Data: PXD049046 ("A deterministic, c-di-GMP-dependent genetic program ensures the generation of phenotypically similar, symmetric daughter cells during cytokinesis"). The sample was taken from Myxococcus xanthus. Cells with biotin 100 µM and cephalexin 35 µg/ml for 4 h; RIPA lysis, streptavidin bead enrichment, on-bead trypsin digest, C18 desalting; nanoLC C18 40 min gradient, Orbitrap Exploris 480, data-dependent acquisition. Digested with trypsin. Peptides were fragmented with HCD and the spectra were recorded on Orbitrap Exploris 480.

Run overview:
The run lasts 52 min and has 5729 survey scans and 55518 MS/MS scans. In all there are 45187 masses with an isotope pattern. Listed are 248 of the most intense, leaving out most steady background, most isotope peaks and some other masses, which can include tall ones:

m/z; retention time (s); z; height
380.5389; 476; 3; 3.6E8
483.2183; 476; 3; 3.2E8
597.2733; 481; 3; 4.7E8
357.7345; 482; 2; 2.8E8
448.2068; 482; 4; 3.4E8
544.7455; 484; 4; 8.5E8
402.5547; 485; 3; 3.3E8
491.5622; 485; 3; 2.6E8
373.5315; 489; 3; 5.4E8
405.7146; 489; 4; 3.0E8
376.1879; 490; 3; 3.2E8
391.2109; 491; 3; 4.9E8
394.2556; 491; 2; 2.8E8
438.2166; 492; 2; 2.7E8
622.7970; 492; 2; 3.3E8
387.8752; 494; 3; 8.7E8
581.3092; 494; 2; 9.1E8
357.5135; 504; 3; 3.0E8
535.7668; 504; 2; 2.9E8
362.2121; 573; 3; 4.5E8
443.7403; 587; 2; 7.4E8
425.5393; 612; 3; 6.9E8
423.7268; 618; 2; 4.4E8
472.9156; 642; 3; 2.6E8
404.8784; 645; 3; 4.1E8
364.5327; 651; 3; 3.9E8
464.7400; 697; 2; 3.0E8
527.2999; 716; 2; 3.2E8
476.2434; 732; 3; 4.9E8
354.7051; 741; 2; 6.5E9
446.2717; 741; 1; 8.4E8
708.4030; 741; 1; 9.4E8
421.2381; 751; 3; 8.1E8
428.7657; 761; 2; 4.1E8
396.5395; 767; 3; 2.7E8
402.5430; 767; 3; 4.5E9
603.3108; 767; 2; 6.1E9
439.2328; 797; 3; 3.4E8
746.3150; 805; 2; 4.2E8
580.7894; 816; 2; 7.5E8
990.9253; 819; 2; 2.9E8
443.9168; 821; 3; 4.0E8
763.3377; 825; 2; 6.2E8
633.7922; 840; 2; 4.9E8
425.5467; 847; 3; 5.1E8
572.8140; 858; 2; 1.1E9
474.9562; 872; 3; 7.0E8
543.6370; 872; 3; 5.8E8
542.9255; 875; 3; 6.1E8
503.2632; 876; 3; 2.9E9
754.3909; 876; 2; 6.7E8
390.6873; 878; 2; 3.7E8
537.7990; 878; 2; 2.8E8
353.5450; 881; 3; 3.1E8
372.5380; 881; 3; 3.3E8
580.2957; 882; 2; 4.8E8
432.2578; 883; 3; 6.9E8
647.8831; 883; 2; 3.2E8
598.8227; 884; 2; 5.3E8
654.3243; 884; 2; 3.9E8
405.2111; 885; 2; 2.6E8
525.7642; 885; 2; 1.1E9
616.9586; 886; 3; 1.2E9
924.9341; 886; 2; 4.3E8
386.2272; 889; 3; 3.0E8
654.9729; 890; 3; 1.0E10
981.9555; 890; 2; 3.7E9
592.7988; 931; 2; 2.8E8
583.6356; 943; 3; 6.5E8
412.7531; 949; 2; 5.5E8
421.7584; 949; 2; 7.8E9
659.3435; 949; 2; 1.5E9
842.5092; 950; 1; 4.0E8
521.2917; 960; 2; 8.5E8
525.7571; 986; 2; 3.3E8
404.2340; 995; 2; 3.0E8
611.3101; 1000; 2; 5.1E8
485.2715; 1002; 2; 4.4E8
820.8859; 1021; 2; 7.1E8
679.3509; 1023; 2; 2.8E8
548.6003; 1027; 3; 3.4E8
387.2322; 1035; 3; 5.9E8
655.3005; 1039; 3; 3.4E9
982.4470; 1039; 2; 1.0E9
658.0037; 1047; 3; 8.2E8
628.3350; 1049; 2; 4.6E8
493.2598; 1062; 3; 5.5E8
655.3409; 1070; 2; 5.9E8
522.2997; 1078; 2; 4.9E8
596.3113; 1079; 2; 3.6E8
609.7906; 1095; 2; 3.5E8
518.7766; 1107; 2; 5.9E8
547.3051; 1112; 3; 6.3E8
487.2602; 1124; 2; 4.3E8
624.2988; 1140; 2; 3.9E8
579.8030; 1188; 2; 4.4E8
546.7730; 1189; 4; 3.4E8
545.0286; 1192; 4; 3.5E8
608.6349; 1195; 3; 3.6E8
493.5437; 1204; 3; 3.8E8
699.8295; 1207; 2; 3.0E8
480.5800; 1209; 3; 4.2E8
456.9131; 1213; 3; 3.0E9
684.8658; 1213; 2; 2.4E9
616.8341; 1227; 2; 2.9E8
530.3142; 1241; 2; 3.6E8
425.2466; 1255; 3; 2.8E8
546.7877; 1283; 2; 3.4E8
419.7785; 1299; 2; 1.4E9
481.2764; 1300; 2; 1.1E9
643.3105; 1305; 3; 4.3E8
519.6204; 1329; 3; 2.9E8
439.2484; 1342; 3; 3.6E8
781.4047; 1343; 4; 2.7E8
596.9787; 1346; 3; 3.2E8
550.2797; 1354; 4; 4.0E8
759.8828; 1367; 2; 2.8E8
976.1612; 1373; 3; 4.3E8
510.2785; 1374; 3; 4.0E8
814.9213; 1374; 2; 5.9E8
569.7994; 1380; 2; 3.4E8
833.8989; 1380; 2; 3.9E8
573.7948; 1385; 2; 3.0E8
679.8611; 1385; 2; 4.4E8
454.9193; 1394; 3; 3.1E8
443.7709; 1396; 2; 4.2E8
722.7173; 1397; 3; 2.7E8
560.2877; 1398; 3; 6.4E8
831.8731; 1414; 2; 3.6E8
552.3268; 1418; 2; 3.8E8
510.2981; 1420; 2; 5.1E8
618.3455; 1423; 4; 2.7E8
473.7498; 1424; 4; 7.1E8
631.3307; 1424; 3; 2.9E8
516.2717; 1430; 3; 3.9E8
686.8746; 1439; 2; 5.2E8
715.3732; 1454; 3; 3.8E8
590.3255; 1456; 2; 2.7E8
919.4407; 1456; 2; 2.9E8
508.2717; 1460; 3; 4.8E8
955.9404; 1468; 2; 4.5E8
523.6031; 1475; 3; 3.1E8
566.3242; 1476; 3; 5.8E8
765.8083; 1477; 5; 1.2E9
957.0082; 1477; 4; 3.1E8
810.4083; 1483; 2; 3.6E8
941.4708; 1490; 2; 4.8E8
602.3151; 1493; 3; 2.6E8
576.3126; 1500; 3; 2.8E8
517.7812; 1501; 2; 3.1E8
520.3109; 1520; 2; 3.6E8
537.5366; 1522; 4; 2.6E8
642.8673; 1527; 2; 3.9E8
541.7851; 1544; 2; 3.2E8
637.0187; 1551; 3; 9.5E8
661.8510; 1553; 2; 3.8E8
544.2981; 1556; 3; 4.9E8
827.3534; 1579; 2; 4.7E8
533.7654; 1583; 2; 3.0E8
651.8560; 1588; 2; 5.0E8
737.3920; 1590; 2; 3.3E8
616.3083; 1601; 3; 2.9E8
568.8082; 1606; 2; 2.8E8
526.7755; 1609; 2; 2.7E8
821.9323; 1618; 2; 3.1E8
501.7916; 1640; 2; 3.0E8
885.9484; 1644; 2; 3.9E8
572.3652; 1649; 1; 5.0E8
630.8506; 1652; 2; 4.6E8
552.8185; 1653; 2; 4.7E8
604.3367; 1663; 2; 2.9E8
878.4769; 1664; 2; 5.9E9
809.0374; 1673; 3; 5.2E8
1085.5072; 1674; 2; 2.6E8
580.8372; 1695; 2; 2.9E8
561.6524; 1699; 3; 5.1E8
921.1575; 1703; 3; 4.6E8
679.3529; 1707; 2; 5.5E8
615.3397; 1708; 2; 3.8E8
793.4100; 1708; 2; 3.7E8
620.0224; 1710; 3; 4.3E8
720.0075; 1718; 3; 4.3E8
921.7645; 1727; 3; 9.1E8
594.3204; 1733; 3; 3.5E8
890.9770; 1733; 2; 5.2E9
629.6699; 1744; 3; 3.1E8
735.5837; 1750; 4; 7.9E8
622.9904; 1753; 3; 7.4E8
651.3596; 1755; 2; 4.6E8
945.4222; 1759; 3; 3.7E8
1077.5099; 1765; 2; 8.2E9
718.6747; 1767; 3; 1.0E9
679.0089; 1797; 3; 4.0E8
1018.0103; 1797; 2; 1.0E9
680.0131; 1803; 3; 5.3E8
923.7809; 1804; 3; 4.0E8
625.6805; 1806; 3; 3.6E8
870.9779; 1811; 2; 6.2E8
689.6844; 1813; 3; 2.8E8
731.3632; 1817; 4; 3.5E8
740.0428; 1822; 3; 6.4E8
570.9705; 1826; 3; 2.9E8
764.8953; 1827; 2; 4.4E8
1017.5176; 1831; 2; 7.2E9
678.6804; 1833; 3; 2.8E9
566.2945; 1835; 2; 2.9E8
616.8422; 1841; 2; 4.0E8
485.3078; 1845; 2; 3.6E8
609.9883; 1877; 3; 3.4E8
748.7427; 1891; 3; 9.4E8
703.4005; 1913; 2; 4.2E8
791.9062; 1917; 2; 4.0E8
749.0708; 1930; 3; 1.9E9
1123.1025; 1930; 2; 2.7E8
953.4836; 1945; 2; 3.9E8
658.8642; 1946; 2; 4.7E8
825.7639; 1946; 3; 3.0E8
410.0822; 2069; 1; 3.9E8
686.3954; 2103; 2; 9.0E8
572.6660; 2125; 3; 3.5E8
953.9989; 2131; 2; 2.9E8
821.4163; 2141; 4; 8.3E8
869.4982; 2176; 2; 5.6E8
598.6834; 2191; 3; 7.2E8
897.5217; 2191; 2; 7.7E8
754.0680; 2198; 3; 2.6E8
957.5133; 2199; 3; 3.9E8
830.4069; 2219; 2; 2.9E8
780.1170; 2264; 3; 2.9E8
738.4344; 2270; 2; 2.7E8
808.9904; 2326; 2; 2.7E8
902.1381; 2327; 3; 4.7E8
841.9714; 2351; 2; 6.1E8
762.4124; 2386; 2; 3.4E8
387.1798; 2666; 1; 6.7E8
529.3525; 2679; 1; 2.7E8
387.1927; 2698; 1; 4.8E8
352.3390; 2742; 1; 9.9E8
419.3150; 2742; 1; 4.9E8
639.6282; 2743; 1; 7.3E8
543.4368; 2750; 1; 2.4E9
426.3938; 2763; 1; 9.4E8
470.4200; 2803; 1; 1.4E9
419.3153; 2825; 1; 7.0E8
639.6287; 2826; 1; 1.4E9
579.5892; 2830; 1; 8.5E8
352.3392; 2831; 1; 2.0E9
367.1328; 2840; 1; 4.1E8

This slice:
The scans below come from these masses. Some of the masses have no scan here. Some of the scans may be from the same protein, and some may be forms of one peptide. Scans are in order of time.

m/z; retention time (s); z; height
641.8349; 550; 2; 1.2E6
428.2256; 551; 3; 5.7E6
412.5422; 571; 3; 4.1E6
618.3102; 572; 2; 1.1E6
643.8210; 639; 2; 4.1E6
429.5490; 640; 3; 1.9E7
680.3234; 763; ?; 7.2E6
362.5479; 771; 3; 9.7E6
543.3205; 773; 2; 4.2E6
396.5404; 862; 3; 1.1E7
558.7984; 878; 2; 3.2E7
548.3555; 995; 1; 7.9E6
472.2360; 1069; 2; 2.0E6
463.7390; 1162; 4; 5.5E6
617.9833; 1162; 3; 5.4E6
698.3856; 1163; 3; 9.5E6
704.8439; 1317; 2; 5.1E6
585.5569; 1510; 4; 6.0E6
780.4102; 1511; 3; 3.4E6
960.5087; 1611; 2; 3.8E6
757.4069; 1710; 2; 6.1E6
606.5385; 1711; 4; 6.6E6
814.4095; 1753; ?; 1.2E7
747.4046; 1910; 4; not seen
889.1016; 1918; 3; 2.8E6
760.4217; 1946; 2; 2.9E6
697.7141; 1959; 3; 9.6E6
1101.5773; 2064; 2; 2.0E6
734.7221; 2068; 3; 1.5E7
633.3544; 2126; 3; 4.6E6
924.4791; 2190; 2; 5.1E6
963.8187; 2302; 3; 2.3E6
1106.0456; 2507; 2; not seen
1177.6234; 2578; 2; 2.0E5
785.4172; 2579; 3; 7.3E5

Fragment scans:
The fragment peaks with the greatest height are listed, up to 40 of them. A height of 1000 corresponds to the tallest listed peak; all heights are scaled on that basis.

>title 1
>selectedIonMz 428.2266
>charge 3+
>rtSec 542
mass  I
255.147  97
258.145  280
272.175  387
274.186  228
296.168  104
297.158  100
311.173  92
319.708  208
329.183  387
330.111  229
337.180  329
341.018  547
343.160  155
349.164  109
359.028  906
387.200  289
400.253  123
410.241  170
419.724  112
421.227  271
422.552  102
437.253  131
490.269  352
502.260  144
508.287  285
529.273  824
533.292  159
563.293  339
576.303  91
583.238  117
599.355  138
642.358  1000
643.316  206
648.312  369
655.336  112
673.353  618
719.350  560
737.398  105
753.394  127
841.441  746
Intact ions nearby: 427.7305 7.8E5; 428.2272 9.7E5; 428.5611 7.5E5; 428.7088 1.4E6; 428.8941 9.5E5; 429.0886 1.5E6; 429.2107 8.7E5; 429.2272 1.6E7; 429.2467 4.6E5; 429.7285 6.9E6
Fragment matches:
ion	m/z
y5	576.303
y6	673.353
y6^2	337.180
y8	841.441
y8^2	421.227
b4	343.160
y4-17	502.260
y6-18	655.336
prec-17^3	422.552
Proposed sequence: VDGAVPAPGEKDK
Probability: 90%
Other possibilities: nothing close
Source protein: Xaa-Pro aminopeptidase (pepP, Q1DAR8)

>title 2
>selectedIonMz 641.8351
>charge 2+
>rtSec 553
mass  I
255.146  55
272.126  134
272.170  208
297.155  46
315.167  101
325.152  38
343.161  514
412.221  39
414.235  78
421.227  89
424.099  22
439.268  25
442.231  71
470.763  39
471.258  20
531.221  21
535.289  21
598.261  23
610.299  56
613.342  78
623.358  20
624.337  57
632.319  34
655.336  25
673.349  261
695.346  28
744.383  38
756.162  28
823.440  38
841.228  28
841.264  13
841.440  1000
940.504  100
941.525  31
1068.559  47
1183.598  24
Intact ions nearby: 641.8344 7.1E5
The same neutral mass as scan 1, at another charge and at about the same time. The peaks in common include that scan's b4, y6, y8 and y8^2.
Fragment matches:
ion	m/z
y6	673.349
y7	744.383
y8	841.440
y8^2	421.227
y9	940.504
y9^2	470.763
y11	1068.559
y12	1183.598
b3	272.126
b4	343.161
b5	442.231
y6-18	655.336
y8-18	823.440
y8-18^2	412.221
b4-18	325.152
a4	315.167
a5	414.235
Proposed sequence: VDGAVPAPGEKDK
Probability: 99%
Other possibilities: nothing close
Source protein: Xaa-Pro aminopeptidase (pepP, Q1DAR8)

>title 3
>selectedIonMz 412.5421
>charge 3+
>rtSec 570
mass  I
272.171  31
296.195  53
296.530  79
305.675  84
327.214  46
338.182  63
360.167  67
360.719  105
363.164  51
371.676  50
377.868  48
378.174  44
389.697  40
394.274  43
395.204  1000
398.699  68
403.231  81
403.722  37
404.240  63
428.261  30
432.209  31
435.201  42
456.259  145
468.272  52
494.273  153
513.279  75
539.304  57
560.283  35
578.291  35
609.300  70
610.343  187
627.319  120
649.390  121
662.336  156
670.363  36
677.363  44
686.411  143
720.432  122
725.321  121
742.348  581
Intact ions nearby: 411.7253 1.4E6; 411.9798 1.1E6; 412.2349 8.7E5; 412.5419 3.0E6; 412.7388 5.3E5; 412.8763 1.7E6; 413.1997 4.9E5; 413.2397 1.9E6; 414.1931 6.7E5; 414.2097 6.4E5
Fragment matches:
ion	m/z
y2	338.182
y3	395.204
y4	494.273
y5	609.300
b3	327.214
b4	456.259
b5	513.279
b6	627.319
b7	742.348
b7^2	371.676
y3-17	378.174
b7-17	725.321
b7-17^2	363.164
a4	428.261
Proposed sequence: ARVEGNDVGYR
Probability: 99%
Other possibilities: nothing close
Source protein: Xaa-Pro aminopeptidase (pepP, Q1DAR8)

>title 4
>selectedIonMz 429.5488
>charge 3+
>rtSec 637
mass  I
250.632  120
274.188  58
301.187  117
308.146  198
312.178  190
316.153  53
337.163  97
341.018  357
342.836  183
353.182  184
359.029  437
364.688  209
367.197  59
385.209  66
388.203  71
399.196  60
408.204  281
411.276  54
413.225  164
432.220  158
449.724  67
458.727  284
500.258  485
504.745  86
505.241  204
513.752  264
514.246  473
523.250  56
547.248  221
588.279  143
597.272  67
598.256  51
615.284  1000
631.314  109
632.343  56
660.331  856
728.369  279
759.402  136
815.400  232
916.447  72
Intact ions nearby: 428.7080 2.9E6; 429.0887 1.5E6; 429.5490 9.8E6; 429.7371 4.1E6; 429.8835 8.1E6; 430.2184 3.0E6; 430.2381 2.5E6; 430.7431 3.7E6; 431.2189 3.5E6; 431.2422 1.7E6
Fragment matches:
ion	m/z
y2	312.178
y3	413.225
y4	500.258
y4^2	250.632
y5	615.284
y5^2	308.146
y6	728.369
y6^2	364.688
y7	815.400
y7^2	408.204
y8	916.447
y8^2	458.727
y5-18	597.272
y5-17	598.256
y7-18^2	399.196
y8-18^2	449.724
y9-18^2	513.752
y9-17^2	514.246
b3-18	353.182
int(SID)	316.153
Proposed sequence: ELQTSIDSTHR
Probability: 99%
Other possibilities: nothing close
Source protein: Xaa-Pro aminopeptidase (pepP, Q1DAR8)
Looks chimeric with: VVIDQER (2+), giving y3 432.220, y4 547.248, y5 660.331, y6 759.402

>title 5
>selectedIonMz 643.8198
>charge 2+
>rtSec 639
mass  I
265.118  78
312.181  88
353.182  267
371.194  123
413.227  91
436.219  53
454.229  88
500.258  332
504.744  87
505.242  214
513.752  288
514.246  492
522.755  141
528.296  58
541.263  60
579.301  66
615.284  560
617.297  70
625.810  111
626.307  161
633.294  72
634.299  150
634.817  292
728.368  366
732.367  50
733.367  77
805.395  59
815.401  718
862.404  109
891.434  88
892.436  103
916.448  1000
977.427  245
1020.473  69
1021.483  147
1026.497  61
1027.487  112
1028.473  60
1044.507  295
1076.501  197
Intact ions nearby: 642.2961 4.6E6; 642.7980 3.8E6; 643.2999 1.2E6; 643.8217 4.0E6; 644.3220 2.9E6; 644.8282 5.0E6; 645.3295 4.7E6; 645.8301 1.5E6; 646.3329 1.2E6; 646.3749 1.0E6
The same neutral mass as scan 4, in a different charge state and at about the same time. The peaks in common include that scan's y2, y3, y4, y5, y6, y7 and y8.
Fragment matches:
ion	m/z
y2	312.181
y3	413.227
y4	500.258
y5	615.284
y6	728.368
y7	815.401
y8	916.448
y9	1044.507
y9^2	522.755
y10^2	579.301
b3	371.194
y9-18	1026.497
y9-17	1027.487
y9-18^2	513.752
y9-17^2	514.246
b3-18	353.182
b4-18	454.229
b5-18	541.263
prec-18^2	634.817
Proposed sequence: ELQTSIDSTHR
Probability: 99%
Other possibilities: nothing close
Source protein: Xaa-Pro aminopeptidase (pepP, Q1DAR8)

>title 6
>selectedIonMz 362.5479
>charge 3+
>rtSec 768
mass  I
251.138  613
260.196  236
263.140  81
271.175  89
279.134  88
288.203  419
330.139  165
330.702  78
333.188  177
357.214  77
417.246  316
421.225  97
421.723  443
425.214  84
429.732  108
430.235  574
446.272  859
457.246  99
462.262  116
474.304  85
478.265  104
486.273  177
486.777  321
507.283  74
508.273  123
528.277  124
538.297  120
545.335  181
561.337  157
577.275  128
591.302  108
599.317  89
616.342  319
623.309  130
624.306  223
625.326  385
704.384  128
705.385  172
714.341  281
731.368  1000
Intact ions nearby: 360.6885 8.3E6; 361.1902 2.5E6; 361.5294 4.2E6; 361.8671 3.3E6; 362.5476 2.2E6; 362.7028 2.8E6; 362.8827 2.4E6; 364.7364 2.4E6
Fragment matches:
ion	m/z
y2	288.203
y3	417.246
y5	616.342
y6	731.368
y7^2	430.235
y8^2	486.777
y4-17	528.277
y5-17	599.317
y6-17	714.341
y7-18^2	421.225
y7-17^2	421.723
y8-17^2	478.265
int(LKD)	357.214
Proposed sequence: LLKDAQELR
Probability: 99%
Other possibilities: nothing close
Source protein: Xaa-Pro aminopeptidase (pepP, Q1DAR8)

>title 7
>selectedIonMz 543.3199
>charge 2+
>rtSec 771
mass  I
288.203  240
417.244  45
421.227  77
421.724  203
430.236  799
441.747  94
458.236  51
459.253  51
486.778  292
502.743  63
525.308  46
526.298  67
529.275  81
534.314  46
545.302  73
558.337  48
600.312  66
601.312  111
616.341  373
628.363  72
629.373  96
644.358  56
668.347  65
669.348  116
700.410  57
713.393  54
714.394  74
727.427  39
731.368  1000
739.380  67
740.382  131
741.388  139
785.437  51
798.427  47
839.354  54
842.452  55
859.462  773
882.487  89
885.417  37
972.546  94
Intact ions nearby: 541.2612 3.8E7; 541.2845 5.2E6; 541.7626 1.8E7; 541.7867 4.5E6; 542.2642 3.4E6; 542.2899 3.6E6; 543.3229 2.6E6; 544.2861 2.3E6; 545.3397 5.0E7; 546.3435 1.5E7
The same neutral mass as scan 6, in a different charge state and at about the same time. Shared peaks include that scan's y2, y3, y5, y6, y7^2 and y8^2.
Fragment matches:
ion	m/z
y2	288.203
y3	417.244
y4	545.302
y5	616.341
y6	731.368
y7	859.462
y7^2	430.236
y8	972.546
y8^2	486.778
b7	798.427
y7-18^2	421.227
y7-17^2	421.724
prec-18^2	534.314
Proposed sequence: LLKDAQELR
Probability: 99%
Other possibilities: nothing close
Source protein: Xaa-Pro aminopeptidase (pepP, Q1DAR8)

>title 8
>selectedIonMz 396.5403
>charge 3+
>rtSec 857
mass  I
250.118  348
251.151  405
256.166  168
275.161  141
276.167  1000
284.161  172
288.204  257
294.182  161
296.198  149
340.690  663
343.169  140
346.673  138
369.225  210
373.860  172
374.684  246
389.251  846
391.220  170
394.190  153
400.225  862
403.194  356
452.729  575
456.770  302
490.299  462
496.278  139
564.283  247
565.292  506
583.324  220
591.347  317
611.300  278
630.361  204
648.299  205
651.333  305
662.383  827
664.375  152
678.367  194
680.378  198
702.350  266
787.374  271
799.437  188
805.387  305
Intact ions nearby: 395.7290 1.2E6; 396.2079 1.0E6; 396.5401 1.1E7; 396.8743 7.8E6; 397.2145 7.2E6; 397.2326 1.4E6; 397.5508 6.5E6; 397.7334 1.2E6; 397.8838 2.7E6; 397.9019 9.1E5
Fragment matches: none
Proposed sequence: unassigned
Some peaks fit a peptide that may have been co-isolated: NYLHATTLTR (3+), giving y2 276.167, y3 389.251, y4 490.299, y5 591.347, y6 662.383, y7 799.437

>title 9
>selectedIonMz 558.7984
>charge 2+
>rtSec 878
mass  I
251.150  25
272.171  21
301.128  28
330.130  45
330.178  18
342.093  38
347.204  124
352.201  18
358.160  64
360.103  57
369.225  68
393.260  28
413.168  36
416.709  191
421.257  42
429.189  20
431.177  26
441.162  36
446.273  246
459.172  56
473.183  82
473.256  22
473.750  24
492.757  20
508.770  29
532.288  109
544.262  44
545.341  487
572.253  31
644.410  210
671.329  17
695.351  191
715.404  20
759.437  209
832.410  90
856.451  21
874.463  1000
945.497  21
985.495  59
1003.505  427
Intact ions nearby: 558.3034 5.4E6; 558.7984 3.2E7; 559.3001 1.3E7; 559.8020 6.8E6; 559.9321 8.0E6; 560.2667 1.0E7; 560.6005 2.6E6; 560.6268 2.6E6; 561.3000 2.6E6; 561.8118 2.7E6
Fragment matches:
ion	m/z
y3	347.204
y4	446.273
y5	545.341
y6	644.410
y7	759.437
y8	874.463
y9	1003.505
b3	358.160
b4	473.183
b5	572.253
b6	671.329
y3-17	330.178
y8-18	856.451
y9-18	985.495
a5	544.262
int(DDV)	330.130
int(EDD-18)	342.093
int(EDD)	360.103
int(EDDV)	459.172
Proposed sequence: IEDDVVVTAR
Probability: 99%
Other possibilities: nothing close
Source protein: Xaa-Pro aminopeptidase (pepP, Q1DAR8)
Looks chimeric with: VAIHYYPPR (2+), giving y2 272.171, y3 369.225, b4 421.257, y4 532.288, y5 695.351, y6 832.410, y7 945.497

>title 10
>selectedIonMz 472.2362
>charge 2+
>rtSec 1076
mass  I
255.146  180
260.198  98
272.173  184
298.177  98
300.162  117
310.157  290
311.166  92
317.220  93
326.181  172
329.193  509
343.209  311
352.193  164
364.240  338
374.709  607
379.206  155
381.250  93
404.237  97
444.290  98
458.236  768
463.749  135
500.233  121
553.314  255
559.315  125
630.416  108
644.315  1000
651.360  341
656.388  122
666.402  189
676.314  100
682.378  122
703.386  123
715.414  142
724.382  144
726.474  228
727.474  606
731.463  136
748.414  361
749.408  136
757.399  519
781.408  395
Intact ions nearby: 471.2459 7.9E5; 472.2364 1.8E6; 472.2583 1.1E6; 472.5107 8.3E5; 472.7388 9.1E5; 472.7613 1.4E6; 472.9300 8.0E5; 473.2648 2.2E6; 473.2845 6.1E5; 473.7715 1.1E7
Fragment matches:
ion	m/z
y2	272.173
y3	329.193
y4	458.236
y5	644.315
y6	757.399
y6^2	379.206
y2-17	255.146
Proposed sequence: GELWEGPR
Probability: 99%
Other possibilities: nothing close
Source protein: Xaa-Pro aminopeptidase (pepP, Q1DAR8)

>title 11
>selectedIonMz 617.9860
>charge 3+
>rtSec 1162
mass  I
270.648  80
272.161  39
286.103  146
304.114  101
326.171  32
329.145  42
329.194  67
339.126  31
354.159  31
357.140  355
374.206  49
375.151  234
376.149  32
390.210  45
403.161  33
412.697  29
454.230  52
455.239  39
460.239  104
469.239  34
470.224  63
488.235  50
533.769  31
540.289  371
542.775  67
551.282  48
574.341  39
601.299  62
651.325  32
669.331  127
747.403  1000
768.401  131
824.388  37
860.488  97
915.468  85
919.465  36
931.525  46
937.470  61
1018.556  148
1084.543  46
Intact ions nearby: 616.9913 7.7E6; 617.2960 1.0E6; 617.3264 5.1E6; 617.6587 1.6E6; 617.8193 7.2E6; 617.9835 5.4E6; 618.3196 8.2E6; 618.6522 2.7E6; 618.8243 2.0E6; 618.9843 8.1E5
Fragment matches:
ion	m/z
y3	329.194
y5	540.289
y5^2	270.648
y6	669.331
y7	768.401
y8	915.468
b8	824.388
b8^2	412.697
b9	937.470
b9^2	469.239
b10	1084.543
b10^2	542.775
y6-18	651.325
b7-18^2	354.159
b9-18	919.465
b9-18^2	460.239
b10-18^2	533.769
int(VEP)	326.171
Proposed sequence: EKGGHTDVLFVEPNPGR
Probability: 90%
Other possibilities: nothing close
Source protein: Xaa-Pro aminopeptidase (pepP, Q1DAR8)
Looks chimeric with: SESAIPVEQFK (2+), giving b3 304.114, b4 375.151, b5 488.235, y4 551.282, y6 747.403, y7 860.488, y8 931.525, y9 1018.556

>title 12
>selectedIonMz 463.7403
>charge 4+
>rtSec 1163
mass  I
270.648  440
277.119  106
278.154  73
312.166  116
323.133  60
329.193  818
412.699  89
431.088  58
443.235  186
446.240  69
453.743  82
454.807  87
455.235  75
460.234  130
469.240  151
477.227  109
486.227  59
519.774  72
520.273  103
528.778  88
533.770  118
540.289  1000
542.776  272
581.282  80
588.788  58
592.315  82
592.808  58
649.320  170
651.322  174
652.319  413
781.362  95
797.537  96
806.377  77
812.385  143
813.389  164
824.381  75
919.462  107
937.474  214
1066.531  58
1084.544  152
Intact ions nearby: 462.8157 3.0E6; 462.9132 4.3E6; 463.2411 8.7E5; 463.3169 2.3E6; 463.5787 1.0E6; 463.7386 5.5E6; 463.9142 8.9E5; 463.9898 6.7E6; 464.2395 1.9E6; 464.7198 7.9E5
The same neutral mass as scan 11, in a different charge state and at about the same time. The peaks in common include scan 11's b8^2, b9, b9^2, b10, b10^2, y3, y5 and y5^2.
Fragment matches:
ion	m/z
y3	329.193
y4	443.235
y5	540.289
y5^2	270.648
b8^2	412.699
b9	937.474
b9^2	469.240
b10	1084.544
b10^2	542.776
b11^2	592.315
y3-17	312.166
y6-18	651.322
b8-18	806.377
b9-18	919.462
b9-18^2	460.234
b10-18	1066.531
b10-18^2	533.770
Proposed sequence: EKGGHTDVLFVEPNPGR
Probability: 90%
Other possibilities: nothing close
Source protein: Xaa-Pro aminopeptidase (pepP, Q1DAR8)

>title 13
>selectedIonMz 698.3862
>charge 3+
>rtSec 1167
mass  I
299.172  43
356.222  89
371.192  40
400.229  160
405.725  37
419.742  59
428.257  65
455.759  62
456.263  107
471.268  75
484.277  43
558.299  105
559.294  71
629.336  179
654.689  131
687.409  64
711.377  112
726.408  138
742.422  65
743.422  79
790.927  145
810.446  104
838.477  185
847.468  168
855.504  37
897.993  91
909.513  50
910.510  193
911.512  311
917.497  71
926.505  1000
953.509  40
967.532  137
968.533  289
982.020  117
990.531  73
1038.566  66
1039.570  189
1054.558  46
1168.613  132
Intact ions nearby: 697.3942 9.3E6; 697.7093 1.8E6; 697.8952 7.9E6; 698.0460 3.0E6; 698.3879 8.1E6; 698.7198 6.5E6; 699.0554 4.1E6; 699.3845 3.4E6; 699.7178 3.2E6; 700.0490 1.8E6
Fragment matches:
ion	m/z
y7	687.409
y9	855.504
y9^2	428.257
y15^2	726.408
y16^2	790.927
y17^2	847.468
y18^2	897.993
y19^2	926.505
y20^2	990.531
b3	299.172
y9-17	838.477
y9-17^2	419.742
y19-18^2	917.497
y20-17^2	982.020
Proposed sequence: IQGTLETRPNAGPAGAATVLR
Probability: 90%
Other possibilities: nothing close
Source protein: DUF6748 domain-containing protein (BHS09_01140, A0AAE6KQ78)

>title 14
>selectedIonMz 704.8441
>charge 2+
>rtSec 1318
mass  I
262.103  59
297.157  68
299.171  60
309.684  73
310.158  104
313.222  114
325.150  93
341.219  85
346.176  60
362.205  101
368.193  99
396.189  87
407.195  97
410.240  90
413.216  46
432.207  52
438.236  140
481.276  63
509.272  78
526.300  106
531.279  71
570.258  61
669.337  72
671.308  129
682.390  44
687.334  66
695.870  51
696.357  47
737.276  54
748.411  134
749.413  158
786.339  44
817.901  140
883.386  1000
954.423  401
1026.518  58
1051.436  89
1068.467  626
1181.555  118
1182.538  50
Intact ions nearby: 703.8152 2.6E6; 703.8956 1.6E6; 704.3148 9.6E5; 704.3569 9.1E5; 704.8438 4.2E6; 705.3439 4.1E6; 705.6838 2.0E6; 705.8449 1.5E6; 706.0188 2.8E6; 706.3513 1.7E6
Fragment matches:
ion	m/z
y3	407.195
y4	570.258
y5	671.308
y6	786.339
y7	883.386
y8	954.423
y9	1068.467
y10	1181.555
b4	341.219
b6	526.300
y9-17	1051.436
b5-17	438.236
b6-17	509.272
a4	313.222
int(LNA)	299.171
Proposed sequence: GGLLNAPDTYMEK
Probability: 99%
Other possibilities: nothing close
Source protein: Fructose-1,6-bisphosphatase (BHS09_21945, A0AAE6KTJ3)

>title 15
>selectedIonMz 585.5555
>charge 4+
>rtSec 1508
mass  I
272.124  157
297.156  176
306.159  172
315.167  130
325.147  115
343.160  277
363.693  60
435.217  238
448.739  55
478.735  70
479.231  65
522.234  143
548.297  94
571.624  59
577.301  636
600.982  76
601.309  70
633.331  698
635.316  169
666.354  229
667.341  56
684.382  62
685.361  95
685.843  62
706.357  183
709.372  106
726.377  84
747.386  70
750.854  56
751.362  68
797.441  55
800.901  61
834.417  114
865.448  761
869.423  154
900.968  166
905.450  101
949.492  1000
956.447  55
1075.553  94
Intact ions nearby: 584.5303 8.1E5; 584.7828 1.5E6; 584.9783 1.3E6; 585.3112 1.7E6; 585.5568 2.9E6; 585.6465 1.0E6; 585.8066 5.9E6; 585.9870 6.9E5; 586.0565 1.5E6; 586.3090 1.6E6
Against scan 1, the neutral mass is about 1056.53 Da heavier. Recurring here: scan 1's b4. Shifted by that mass, divided by the ion's charge: that scan's y6^2 to 865.448 (y16^2 here), y8^2 to 949.492 (y18^2 here).
Fragment matches:
ion	m/z
y2	306.159
y4	522.234
y5	635.316
y6	706.357
y7	834.417
y8	905.450
y10	1075.553
y16^2	865.448
y16^3	577.301
y17^2	900.968
y17^3	600.982
y18^2	949.492
y18^3	633.331
y19^3	666.354
y22^3	747.386
b3	272.124
b4	343.160
b4-18	325.147
b15-17^2	709.372
a4	315.167
Proposed sequence: VDGAVPAPGEKDKGLAQALSEMR
Probability: 99%
Other possibilities: nothing close
Source protein: Xaa-Pro aminopeptidase (pepP, Q1DAR8)

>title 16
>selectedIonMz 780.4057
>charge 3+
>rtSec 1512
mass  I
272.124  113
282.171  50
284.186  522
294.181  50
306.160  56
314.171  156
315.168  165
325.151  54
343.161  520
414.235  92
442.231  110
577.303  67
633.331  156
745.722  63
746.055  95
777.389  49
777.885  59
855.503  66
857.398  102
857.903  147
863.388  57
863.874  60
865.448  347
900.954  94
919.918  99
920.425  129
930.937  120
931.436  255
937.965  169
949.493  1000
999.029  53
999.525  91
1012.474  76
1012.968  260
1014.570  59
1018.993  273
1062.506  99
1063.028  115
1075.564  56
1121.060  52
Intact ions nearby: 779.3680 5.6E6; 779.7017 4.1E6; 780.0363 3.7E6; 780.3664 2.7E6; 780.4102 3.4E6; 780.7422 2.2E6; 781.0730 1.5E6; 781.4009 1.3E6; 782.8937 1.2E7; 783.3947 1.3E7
Same neutral mass as scan 15, at another charge and at about the same time. The peaks in common include scan 15's b3, b4, y2, y10, y16^2 and y18^2.
Fragment matches:
ion	m/z
y2	306.160
y10	1075.564
y16^2	865.448
y18^2	949.493
y19^2	999.029
b3	272.124
b4	343.161
b5	442.231
b4-18	325.151
a4	315.168
a5	414.235
y19^2 13C	999.525
Proposed sequence: VDGAVPAPGEKDKGLAQALSEMR
Probability: 90%
Other possibilities: nothing close
Source protein: Xaa-Pro aminopeptidase (pepP, Q1DAR8)

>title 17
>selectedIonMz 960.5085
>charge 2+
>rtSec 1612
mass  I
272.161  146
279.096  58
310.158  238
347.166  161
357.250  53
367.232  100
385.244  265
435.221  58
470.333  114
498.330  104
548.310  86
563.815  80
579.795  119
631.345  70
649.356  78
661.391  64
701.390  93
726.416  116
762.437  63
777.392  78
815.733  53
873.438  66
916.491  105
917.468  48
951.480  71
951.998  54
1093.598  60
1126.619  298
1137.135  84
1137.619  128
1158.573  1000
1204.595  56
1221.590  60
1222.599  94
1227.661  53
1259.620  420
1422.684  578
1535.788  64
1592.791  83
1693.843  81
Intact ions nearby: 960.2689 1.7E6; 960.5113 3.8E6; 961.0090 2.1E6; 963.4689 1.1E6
Fragment matches:
ion	m/z
y3	347.166
y6	701.390
y8	873.438
y11	1158.573
y11^2	579.795
y12	1259.620
y13	1422.684
y15	1592.791
y16	1693.843
b4	385.244
b5	498.330
b6	661.391
b7	762.437
b4-18	367.232
a4	357.250
a5	470.333
prec-17^2	951.998
int(ITG)	272.161
int(TGIY)	435.221
Proposed sequence: LITGIYTPTSGDLQIN(deam)GR
Probability: 95%
Other possibilities: nothing close
Source protein: O-antigen export system ATP-binding protein RfbB (rfbB, Q50863)

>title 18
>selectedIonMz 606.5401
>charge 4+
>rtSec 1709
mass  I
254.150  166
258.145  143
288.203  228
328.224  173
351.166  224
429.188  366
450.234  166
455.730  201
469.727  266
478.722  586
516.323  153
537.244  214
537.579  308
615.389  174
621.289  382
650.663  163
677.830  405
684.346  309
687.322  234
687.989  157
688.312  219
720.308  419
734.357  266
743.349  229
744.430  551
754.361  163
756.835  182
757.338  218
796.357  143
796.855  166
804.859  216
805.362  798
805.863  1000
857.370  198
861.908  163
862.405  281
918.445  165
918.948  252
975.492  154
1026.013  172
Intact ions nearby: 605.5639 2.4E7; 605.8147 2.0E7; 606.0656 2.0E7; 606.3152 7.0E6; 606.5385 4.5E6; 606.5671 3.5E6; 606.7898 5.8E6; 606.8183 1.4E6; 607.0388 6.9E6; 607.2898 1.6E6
Fragment matches:
ion	m/z
y6	720.308
y7	857.370
y7^2	429.188
y8^2	478.722
y11^2	621.289
y12^2	677.830
y13^2	743.349
y18^3	687.322
b8^2	469.727
b13^2	734.357
Proposed sequence: YSLHNVSHMLGLDVHDC(cam)AQAR
Probability: 90%
Other possibilities: nothing close
Source protein: Xaa-Pro aminopeptidase (pepP, Q1DAR8)

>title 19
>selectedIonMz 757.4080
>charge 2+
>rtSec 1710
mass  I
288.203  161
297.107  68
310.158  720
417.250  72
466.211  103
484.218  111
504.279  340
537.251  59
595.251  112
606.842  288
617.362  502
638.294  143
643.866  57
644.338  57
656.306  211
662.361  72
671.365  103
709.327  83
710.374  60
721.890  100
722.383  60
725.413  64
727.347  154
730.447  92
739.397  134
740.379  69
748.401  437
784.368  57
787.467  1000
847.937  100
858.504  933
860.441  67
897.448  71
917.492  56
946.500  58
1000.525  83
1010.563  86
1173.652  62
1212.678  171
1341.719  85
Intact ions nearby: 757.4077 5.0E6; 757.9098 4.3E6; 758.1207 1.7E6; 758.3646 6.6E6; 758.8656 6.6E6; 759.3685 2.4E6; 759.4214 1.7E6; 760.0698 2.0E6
Fragment matches:
ion	m/z
y2	288.203
y3	417.250
y4	504.279
y5	617.362
y6	730.447
y7	787.467
y8	858.504
y9	1212.678
y9^2	606.842
y10	1341.719
y10^2	671.365
y11^2	721.890
b4	656.306
b5	727.347
b6	784.368
b7	897.448
y10-18^2	662.361
b4-18	638.294
b5-18	709.327
prec-18^2	748.401
Proposed sequence: ATEK(bio)AGILSEIR
Probability: 90%
Other possibilities: nothing close
Source protein: Small ribosomal subunit protein bS21 (rpsU, P49225)

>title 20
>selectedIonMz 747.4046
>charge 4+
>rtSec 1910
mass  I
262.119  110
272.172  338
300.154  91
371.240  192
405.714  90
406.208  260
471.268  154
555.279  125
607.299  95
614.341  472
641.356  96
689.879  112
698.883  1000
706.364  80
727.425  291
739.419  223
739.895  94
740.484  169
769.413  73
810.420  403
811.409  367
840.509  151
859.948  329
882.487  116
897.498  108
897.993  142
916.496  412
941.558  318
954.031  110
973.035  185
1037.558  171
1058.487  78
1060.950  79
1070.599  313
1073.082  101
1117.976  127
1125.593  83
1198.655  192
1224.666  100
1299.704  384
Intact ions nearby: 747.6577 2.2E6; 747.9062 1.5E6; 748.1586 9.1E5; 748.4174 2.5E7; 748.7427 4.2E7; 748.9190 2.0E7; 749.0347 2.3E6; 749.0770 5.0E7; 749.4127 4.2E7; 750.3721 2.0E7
Fragment matches:
ion	m/z
y5	471.268
y9	810.420
y9^2	405.714
y16^2	739.895
b6	740.484
b16^2	897.498
b17^2	954.031
b16^2 13C	897.993
Proposed sequence: FRLPILPDEVEAKGEVLQAAPGANGPAAR
Probability: 60%
Other possibilities: anything else, 40%
Source protein: TIGR02266 family protein (HNV28_16270, A0A7Y4IJ93), if the peptide is right

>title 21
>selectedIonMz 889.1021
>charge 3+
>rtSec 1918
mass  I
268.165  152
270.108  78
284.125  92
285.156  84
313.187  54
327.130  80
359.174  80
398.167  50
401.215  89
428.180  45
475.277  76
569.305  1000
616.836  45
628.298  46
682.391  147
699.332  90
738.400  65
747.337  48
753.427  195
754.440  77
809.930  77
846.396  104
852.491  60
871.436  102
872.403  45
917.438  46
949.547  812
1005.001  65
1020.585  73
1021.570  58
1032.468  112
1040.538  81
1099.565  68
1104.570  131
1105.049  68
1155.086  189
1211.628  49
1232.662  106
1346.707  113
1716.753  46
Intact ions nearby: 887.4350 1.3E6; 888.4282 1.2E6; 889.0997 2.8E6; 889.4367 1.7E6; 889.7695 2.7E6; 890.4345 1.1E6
Fragment matches:
ion	m/z
y3	401.215
y5	569.305
y5^2	285.156
y6	682.391
y7	753.427
y8	852.491
y9	949.547
y9^2	475.277
y10	1020.585
y12	1232.662
y12^2	616.836
y14	1346.707
b4	313.187
b7	628.298
b8	699.332
b9	846.396
b10	917.438
b11	1032.468
b18	1716.753
int(APV)	268.165
int(GPD)	270.108
int(PDA)	284.125
int(GGPD)	327.130
Proposed sequence: VAAAAEDAFADWTGGPDAPVAIPAPER
Probability: 99%
Other possibilities: nothing close
Source protein: Peptidase M16 (BHS09_18310, A0AAE6G0Z8)

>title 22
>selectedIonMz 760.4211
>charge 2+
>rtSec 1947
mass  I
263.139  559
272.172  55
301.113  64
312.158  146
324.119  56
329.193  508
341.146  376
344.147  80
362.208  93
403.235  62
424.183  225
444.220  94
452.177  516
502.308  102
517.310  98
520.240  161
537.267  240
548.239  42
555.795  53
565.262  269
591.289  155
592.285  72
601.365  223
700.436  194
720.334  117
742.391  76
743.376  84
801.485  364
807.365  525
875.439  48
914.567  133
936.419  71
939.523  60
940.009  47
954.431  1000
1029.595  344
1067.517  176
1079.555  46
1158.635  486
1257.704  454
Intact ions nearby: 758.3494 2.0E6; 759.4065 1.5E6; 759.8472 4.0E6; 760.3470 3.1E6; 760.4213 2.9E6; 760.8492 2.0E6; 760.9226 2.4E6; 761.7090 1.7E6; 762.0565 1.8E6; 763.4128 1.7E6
Fragment matches:
ion	m/z
y3	403.235
y5	601.365
y6	700.436
y7	801.485
y8	914.567
y9	1029.595
y10	1158.635
y11	1257.704
b2	263.139
b3	362.208
int(VED)	344.147
Proposed sequence: VYVEDLTVVVLDR
Probability: 99%
Other possibilities: nothing close
Source protein: Fructose-1,6-bisphosphatase (BHS09_21945, A0AAE6KTJ3)

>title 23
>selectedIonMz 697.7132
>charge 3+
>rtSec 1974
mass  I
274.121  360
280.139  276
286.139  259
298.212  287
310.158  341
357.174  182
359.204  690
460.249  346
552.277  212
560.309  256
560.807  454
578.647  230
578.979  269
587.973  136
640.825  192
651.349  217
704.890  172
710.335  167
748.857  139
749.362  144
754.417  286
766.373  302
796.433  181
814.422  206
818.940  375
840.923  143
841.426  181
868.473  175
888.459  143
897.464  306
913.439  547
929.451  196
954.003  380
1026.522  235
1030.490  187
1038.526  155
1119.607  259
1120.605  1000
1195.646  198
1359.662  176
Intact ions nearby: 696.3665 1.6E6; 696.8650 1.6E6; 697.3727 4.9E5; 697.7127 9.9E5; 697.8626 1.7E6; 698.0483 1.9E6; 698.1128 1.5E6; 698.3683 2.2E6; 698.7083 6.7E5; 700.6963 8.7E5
Fragment matches:
ion	m/z
y3	359.204
y4	460.249
y5	814.422
y6	929.451
y7	1030.490
y10	1359.662
y11^2	748.857
y13^2	840.923
y14^2	897.464
y15^2	954.003
b3	298.212
y14-18^2	888.459
int(TPS)	286.139
y11^2 13C	749.362
y13^2 13C	841.426
Proposed sequence: ALLLALHSELTDK(bio)TPSR
Probability: 90%
Other possibilities: nothing close
Source protein: C4-type zinc finger domain protein, DksA/TraR family (MXAN_5718, Q1D0G7)

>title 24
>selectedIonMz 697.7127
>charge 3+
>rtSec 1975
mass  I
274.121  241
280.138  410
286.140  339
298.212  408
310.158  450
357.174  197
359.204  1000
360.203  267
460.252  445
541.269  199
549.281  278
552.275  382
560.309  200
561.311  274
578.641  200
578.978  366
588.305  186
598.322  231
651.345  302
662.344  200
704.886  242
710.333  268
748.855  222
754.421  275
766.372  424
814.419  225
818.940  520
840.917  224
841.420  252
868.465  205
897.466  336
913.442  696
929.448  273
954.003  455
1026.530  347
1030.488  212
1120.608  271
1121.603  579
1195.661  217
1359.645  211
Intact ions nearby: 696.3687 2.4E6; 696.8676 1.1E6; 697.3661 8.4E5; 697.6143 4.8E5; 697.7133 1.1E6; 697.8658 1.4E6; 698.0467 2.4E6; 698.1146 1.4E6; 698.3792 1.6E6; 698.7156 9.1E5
The same precursor as scan 23 and at about the same time. Recurring here: scan 23's y5, y6, y7, y10, y11^2, y13^2, y14^2 and y15^2.
Fragment matches:
ion	m/z
y3	359.204
y4	460.252
y5	814.419
y6	929.448
y7	1030.488
y10	1359.645
y11^2	748.855
y13^2	840.917
y14^2	897.466
y15^2	954.003
b3	298.212
int(TPS)	286.140
y13^2 13C	841.420
Proposed sequence: ALLLALHSELTDK(bio)TPSR
Probability: 90%
Other possibilities: nothing close
Source protein: C4-type zinc finger domain protein, DksA/TraR family (MXAN_5718, Q1D0G7)

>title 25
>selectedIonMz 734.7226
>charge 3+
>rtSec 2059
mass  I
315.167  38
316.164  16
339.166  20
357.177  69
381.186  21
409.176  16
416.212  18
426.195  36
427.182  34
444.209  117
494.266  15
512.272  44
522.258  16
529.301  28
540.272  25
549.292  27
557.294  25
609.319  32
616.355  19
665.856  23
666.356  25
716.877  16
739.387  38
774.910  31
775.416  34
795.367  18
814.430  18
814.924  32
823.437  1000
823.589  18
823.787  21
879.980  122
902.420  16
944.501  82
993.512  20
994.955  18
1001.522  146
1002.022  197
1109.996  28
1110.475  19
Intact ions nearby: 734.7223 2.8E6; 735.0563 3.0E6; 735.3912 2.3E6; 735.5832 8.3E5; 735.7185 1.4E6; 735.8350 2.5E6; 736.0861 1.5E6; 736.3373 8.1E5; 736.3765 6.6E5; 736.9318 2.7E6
Fragment matches:
ion	m/z
y5	616.355
y12^2	609.319
y13^2	665.856
y14^2	739.387
y15^2	774.910
y16^2	823.437
y17^2	879.980
y18^2	944.501
y19^2	1001.522
b3	315.167
b4	444.209
b5	557.294
y16-18^2	814.430
y16-17^2	814.924
b4-18	426.195
b4-17	427.182
b5-17	540.272
a4	416.212
a5	529.301
int(PAF)	316.164
int(LNE-18)	339.166
int(LNE)	357.177
y13^2 13C	666.356
y15^2 13C	775.416
y19^2 13C	1002.022
Proposed sequence: SLNELPAFLSGLSGAESRPTR
Probability: 90%
Other possibilities: nothing close
Source protein: Xaa-Pro aminopeptidase (pepP, Q1DAR8)

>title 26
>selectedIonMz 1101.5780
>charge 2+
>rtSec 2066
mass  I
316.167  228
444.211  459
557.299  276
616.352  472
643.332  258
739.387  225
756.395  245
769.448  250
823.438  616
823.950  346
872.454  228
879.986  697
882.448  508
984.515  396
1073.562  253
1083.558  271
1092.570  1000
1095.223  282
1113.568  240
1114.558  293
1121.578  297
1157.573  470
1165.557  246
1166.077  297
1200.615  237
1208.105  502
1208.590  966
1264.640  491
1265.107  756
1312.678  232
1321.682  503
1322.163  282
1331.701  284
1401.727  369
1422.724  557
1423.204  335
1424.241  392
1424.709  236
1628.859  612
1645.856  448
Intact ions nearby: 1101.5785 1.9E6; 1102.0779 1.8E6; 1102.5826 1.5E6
The same neutral mass as scan 25, in a different charge state and at about the same time. Shared peaks include that scan's b4, b5, y5, y14^2, y16^2 and y17^2.
Fragment matches:
ion	m/z
y5	616.352
y10	1073.562
y14^2	739.387
y16	1645.856
y16^2	823.438
y17^2	879.986
b4	444.211
b5	557.299
b8	872.454
y11-17	1113.568
y12-17	1200.615
y16-17	1628.859
b13-17	1312.678
prec-18^2	1092.570
int(PAF)	316.167
Proposed sequence: SLNELPAFLSGLSGAESRPTR
Probability: 90%
Other possibilities: nothing close
Source protein: Xaa-Pro aminopeptidase (pepP, Q1DAR8)

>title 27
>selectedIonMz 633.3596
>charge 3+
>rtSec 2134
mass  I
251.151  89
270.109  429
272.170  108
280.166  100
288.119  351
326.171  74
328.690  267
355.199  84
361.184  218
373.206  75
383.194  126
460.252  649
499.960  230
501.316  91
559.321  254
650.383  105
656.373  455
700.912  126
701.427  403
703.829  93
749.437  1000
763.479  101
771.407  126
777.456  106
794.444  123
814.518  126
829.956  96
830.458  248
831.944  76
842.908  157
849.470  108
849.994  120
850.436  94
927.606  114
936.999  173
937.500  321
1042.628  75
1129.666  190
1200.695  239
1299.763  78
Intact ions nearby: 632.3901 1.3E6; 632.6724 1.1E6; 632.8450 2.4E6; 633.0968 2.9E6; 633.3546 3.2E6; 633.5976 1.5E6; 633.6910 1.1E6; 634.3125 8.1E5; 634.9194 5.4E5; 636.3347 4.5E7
Fragment matches:
ion	m/z
y2	272.170
y4	501.316
y6	701.427
y7	814.518
y8	927.606
y9	1042.628
y10	1129.666
y11	1200.695
y12	1299.763
y12^2	650.383
y13^2	700.912
y14^2	749.437
b3	288.119
b3-18	270.109
b4-18	383.194
Proposed sequence: AESLPTVASDLISLTKPR
Probability: 99%
Other possibilities: nothing close
Source protein: Protoheme IX farnesyltransferase (ctaB, Q1D1K4)
Looks chimeric with: KLHLSLAFNPSHLEAVDPVVEGR (4+), giving y3 361.184, y4 460.252, y5 559.321, y6 656.373, b7 763.479

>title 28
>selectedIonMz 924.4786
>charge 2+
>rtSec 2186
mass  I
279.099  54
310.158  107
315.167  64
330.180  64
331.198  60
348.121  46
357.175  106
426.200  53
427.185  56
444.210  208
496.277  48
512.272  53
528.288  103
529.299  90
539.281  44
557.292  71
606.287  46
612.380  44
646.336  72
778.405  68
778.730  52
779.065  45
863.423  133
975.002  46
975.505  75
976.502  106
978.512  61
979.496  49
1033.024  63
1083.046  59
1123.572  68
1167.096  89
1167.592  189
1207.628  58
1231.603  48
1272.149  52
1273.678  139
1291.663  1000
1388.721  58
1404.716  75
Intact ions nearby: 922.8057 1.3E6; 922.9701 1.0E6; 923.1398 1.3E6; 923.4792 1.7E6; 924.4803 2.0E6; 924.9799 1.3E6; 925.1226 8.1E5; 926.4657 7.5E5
Relative to scan 26, this peptide measures about 354.20 Da lighter. Recurring here: scan 26's b4 and b5. Shifted by that mass, divided by the ion's charge: that scan's y16 to 1291.663 (y13 here), y16^2 to 646.336 (y13^2 here).
Fragment matches:
ion	m/z
y6	606.287
y9	863.423
y10	976.502
y11	1123.572
y13	1291.663
y13^2	646.336
b3	315.167
b4	444.210
b5	557.292
b4-18	426.200
b4-17	427.185
b5-18	539.281
a5	529.299
int(LNE)	357.175
Proposed sequence: SLNELPAFLSGLSGAESR
Probability: 90%
Other possibilities: nothing close
Source protein: Xaa-Pro aminopeptidase (pepP, Q1DAR8)

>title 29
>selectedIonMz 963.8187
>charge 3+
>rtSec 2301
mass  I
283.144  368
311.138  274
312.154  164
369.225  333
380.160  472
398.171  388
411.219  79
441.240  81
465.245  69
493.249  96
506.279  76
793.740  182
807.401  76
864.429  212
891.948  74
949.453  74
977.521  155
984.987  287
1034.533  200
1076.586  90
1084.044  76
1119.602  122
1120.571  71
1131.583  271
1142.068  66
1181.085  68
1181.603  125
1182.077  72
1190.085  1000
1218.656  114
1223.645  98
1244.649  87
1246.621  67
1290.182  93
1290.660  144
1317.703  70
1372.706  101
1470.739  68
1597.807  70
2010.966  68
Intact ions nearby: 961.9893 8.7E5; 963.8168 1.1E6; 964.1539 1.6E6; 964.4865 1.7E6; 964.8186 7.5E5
Fragment matches:
ion	m/z
y3	369.225
y4	506.279
y7	807.401
y8	864.429
y9	977.521
y10	1076.586
y11	1223.645
y15	1597.807
y17^2	891.948
y18^2	949.453
y19^2	984.987
y20^2	1034.533
y21^2	1084.044
y23^2	1190.085
y24^2	1246.621
y25^2	1290.182
b2	311.138
b3	398.171
y23-18^2	1181.085
y23-17^2	1181.603
b3-18	380.160
b4-18	493.249
a2	283.144
int(PDV)	312.154
int(PDVV)	411.219
Proposed sequence: YFSLPDVVADNASSSLFVLGTAEHPPR
Probability: 99%
Other possibilities: nothing close
Source protein: 4-oxalocrotonate decarboxylase-like protein (Q9KJP3)

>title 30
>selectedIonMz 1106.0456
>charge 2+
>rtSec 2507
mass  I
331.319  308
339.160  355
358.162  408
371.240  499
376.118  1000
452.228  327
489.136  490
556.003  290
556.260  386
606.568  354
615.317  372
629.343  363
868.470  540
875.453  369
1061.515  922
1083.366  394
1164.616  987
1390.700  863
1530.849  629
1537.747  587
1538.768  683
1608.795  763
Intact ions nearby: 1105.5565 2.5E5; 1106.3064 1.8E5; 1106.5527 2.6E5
Fragment matches:
ion	m/z
y3	371.240
y5	615.317
y7	875.453
y9	1061.515
y12	1390.700
y13	1537.747
y14	1608.795
b3	376.118
int(DEI)	358.162
Proposed sequence: MDEIIAFSELGEFIDEPVR as its M+1 isotope
Probability: 90%
Other possibilities: nothing close
Source protein: O-antigen export system ATP-binding protein RfbB (rfbB, Q50863)

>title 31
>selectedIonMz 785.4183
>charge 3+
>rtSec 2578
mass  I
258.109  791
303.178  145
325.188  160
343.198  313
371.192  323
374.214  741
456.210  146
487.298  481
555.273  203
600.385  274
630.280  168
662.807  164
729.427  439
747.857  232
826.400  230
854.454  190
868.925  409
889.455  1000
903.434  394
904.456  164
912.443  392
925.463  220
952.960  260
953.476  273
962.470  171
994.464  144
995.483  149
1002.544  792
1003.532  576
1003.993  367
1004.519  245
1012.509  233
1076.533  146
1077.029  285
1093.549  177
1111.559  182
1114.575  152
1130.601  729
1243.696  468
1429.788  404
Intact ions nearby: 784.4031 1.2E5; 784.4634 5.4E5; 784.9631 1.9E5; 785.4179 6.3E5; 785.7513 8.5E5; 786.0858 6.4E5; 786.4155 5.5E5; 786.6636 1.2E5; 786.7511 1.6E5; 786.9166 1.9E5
Fragment matches:
ion	m/z
y2	303.178
y3	374.214
y4	487.298
y5	600.385
y6	729.427
y7	889.455
y8	1002.544
y9	1130.601
y10	1243.696
y12	1429.788
b3	258.109
b4	371.192
b7	630.280
b9	826.400
b10	925.463
b11	1012.509
b12	1111.559
b12-18	1093.549
a4	343.198
Proposed sequence: ADAISGDPVVSVIQLC(cam)ELLAQR
Probability: 99%
Other possibilities: nothing close
Source protein: 4-oxalocrotonate decarboxylase-like protein (Q9KJP3)

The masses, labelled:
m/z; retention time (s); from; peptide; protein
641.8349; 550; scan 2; VDGAVPAPGEKDK; pepP
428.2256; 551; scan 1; VDGAVPAPGEKDK; pepP
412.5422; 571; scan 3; ARVEGNDVGYR; pepP
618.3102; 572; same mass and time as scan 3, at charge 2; ARVEGNDVGYR; pepP
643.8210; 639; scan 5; ELQTSIDSTHR; pepP
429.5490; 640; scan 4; ELQTSIDSTHR; pepP
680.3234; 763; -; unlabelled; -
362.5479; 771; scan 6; LLKDAQELR; pepP
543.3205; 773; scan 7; LLKDAQELR; pepP
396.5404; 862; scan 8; unlabelled; -
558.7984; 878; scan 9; IEDDVVVTAR; pepP
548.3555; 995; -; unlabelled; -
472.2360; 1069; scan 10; GELWEGPR; pepP
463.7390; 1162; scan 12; EKGGHTDVLFVEPNPGR; pepP
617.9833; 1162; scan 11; EKGGHTDVLFVEPNPGR; pepP
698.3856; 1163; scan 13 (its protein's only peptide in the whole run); IQGTLETRPNAGPAGAATVLR; DUF6748 domain-containing protein (A0AAE6KQ78) (rests on one peptide)
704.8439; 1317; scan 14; GGLLNAPDTYMEK; Fructose-1,6-bisphosphatase (A0AAE6KTJ3)
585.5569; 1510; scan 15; VDGAVPAPGEKDKGLAQALSEMR; pepP
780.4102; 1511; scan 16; VDGAVPAPGEKDKGLAQALSEMR; pepP
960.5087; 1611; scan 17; LITGIYTPTSGDLQIN(deam)GR; rfbB
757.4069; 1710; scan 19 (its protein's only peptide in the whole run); ATEK(bio)AGILSEIR; rpsU (rests on one peptide)
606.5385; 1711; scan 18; YSLHNVSHMLGLDVHDC(cam)AQAR; pepP
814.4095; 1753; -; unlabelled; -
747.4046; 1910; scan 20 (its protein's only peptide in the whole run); FRLPILPDEVEAKGEVLQAAPGANGPAAR (uncertain); TIGR02266 family protein (A0A7Y4IJ93), if the peptide is right (rests on one peptide)
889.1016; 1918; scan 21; VAAAAEDAFADWTGGPDAPVAIPAPER; Peptidase M16 (A0AAE6G0Z8)
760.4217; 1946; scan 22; VYVEDLTVVVLDR; Fructose-1,6-bisphosphatase (A0AAE6KTJ3)
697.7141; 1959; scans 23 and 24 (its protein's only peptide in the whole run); ALLLALHSELTDK(bio)TPSR; C4-type zinc finger domain protein, DksA/TraR family (Q1D0G7) (rests on one peptide)
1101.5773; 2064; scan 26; SLNELPAFLSGLSGAESRPTR; pepP
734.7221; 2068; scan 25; SLNELPAFLSGLSGAESRPTR; pepP
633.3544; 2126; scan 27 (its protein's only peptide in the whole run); AESLPTVASDLISLTKPR; ctaB (rests on one peptide)
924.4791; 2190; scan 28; SLNELPAFLSGLSGAESR; pepP
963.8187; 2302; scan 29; YFSLPDVVADNASSSLFVLGTAEHPPR; 4-oxalocrotonate decarboxylase-like protein (Q9KJP3)
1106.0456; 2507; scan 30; MDEIIAFSELGEFIDEPVR as its M+1 isotope; rfbB
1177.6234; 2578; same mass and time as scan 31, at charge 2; ADAISGDPVVSVIQLC(cam)ELLAQR; 4-oxalocrotonate decarboxylase-like protein (Q9KJP3)
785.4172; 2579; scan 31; ADAISGDPVVSVIQLC(cam)ELLAQR; 4-oxalocrotonate decarboxylase-like protein (Q9KJP3)

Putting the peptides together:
- Scans 1, 2, 3, 4, 5, 6, 7, 9, 10, 11, 12, 15, 16, 18, 25, 26 and 28: 11 peptides of Xaa-Pro aminopeptidase (pepP, Q1DAR8). These scans cover residues 132-148, 160-167, 184-204, 213-255, 281-291, 410-430 and 471-480 of its 516 residues.
- Scans 14 and 22: 2 peptides of Fructose-1,6-bisphosphatase (BHS09_21945, A0AAE6KTJ3). These scans cover residues 112-124 and 154-166 of its 321 residues.
- Scans 17 and 30: 2 peptides of O-antigen export system ATP-binding protein RfbB (rfbB, Q50863). These scans cover residues 81-98 and 137-155 of its 437 residues.
- Scans 29 and 31: 2 peptides of 4-oxalocrotonate decarboxylase-like protein (Q9KJP3). These scans cover residues 149-175 and 198-219 of its 261 residues.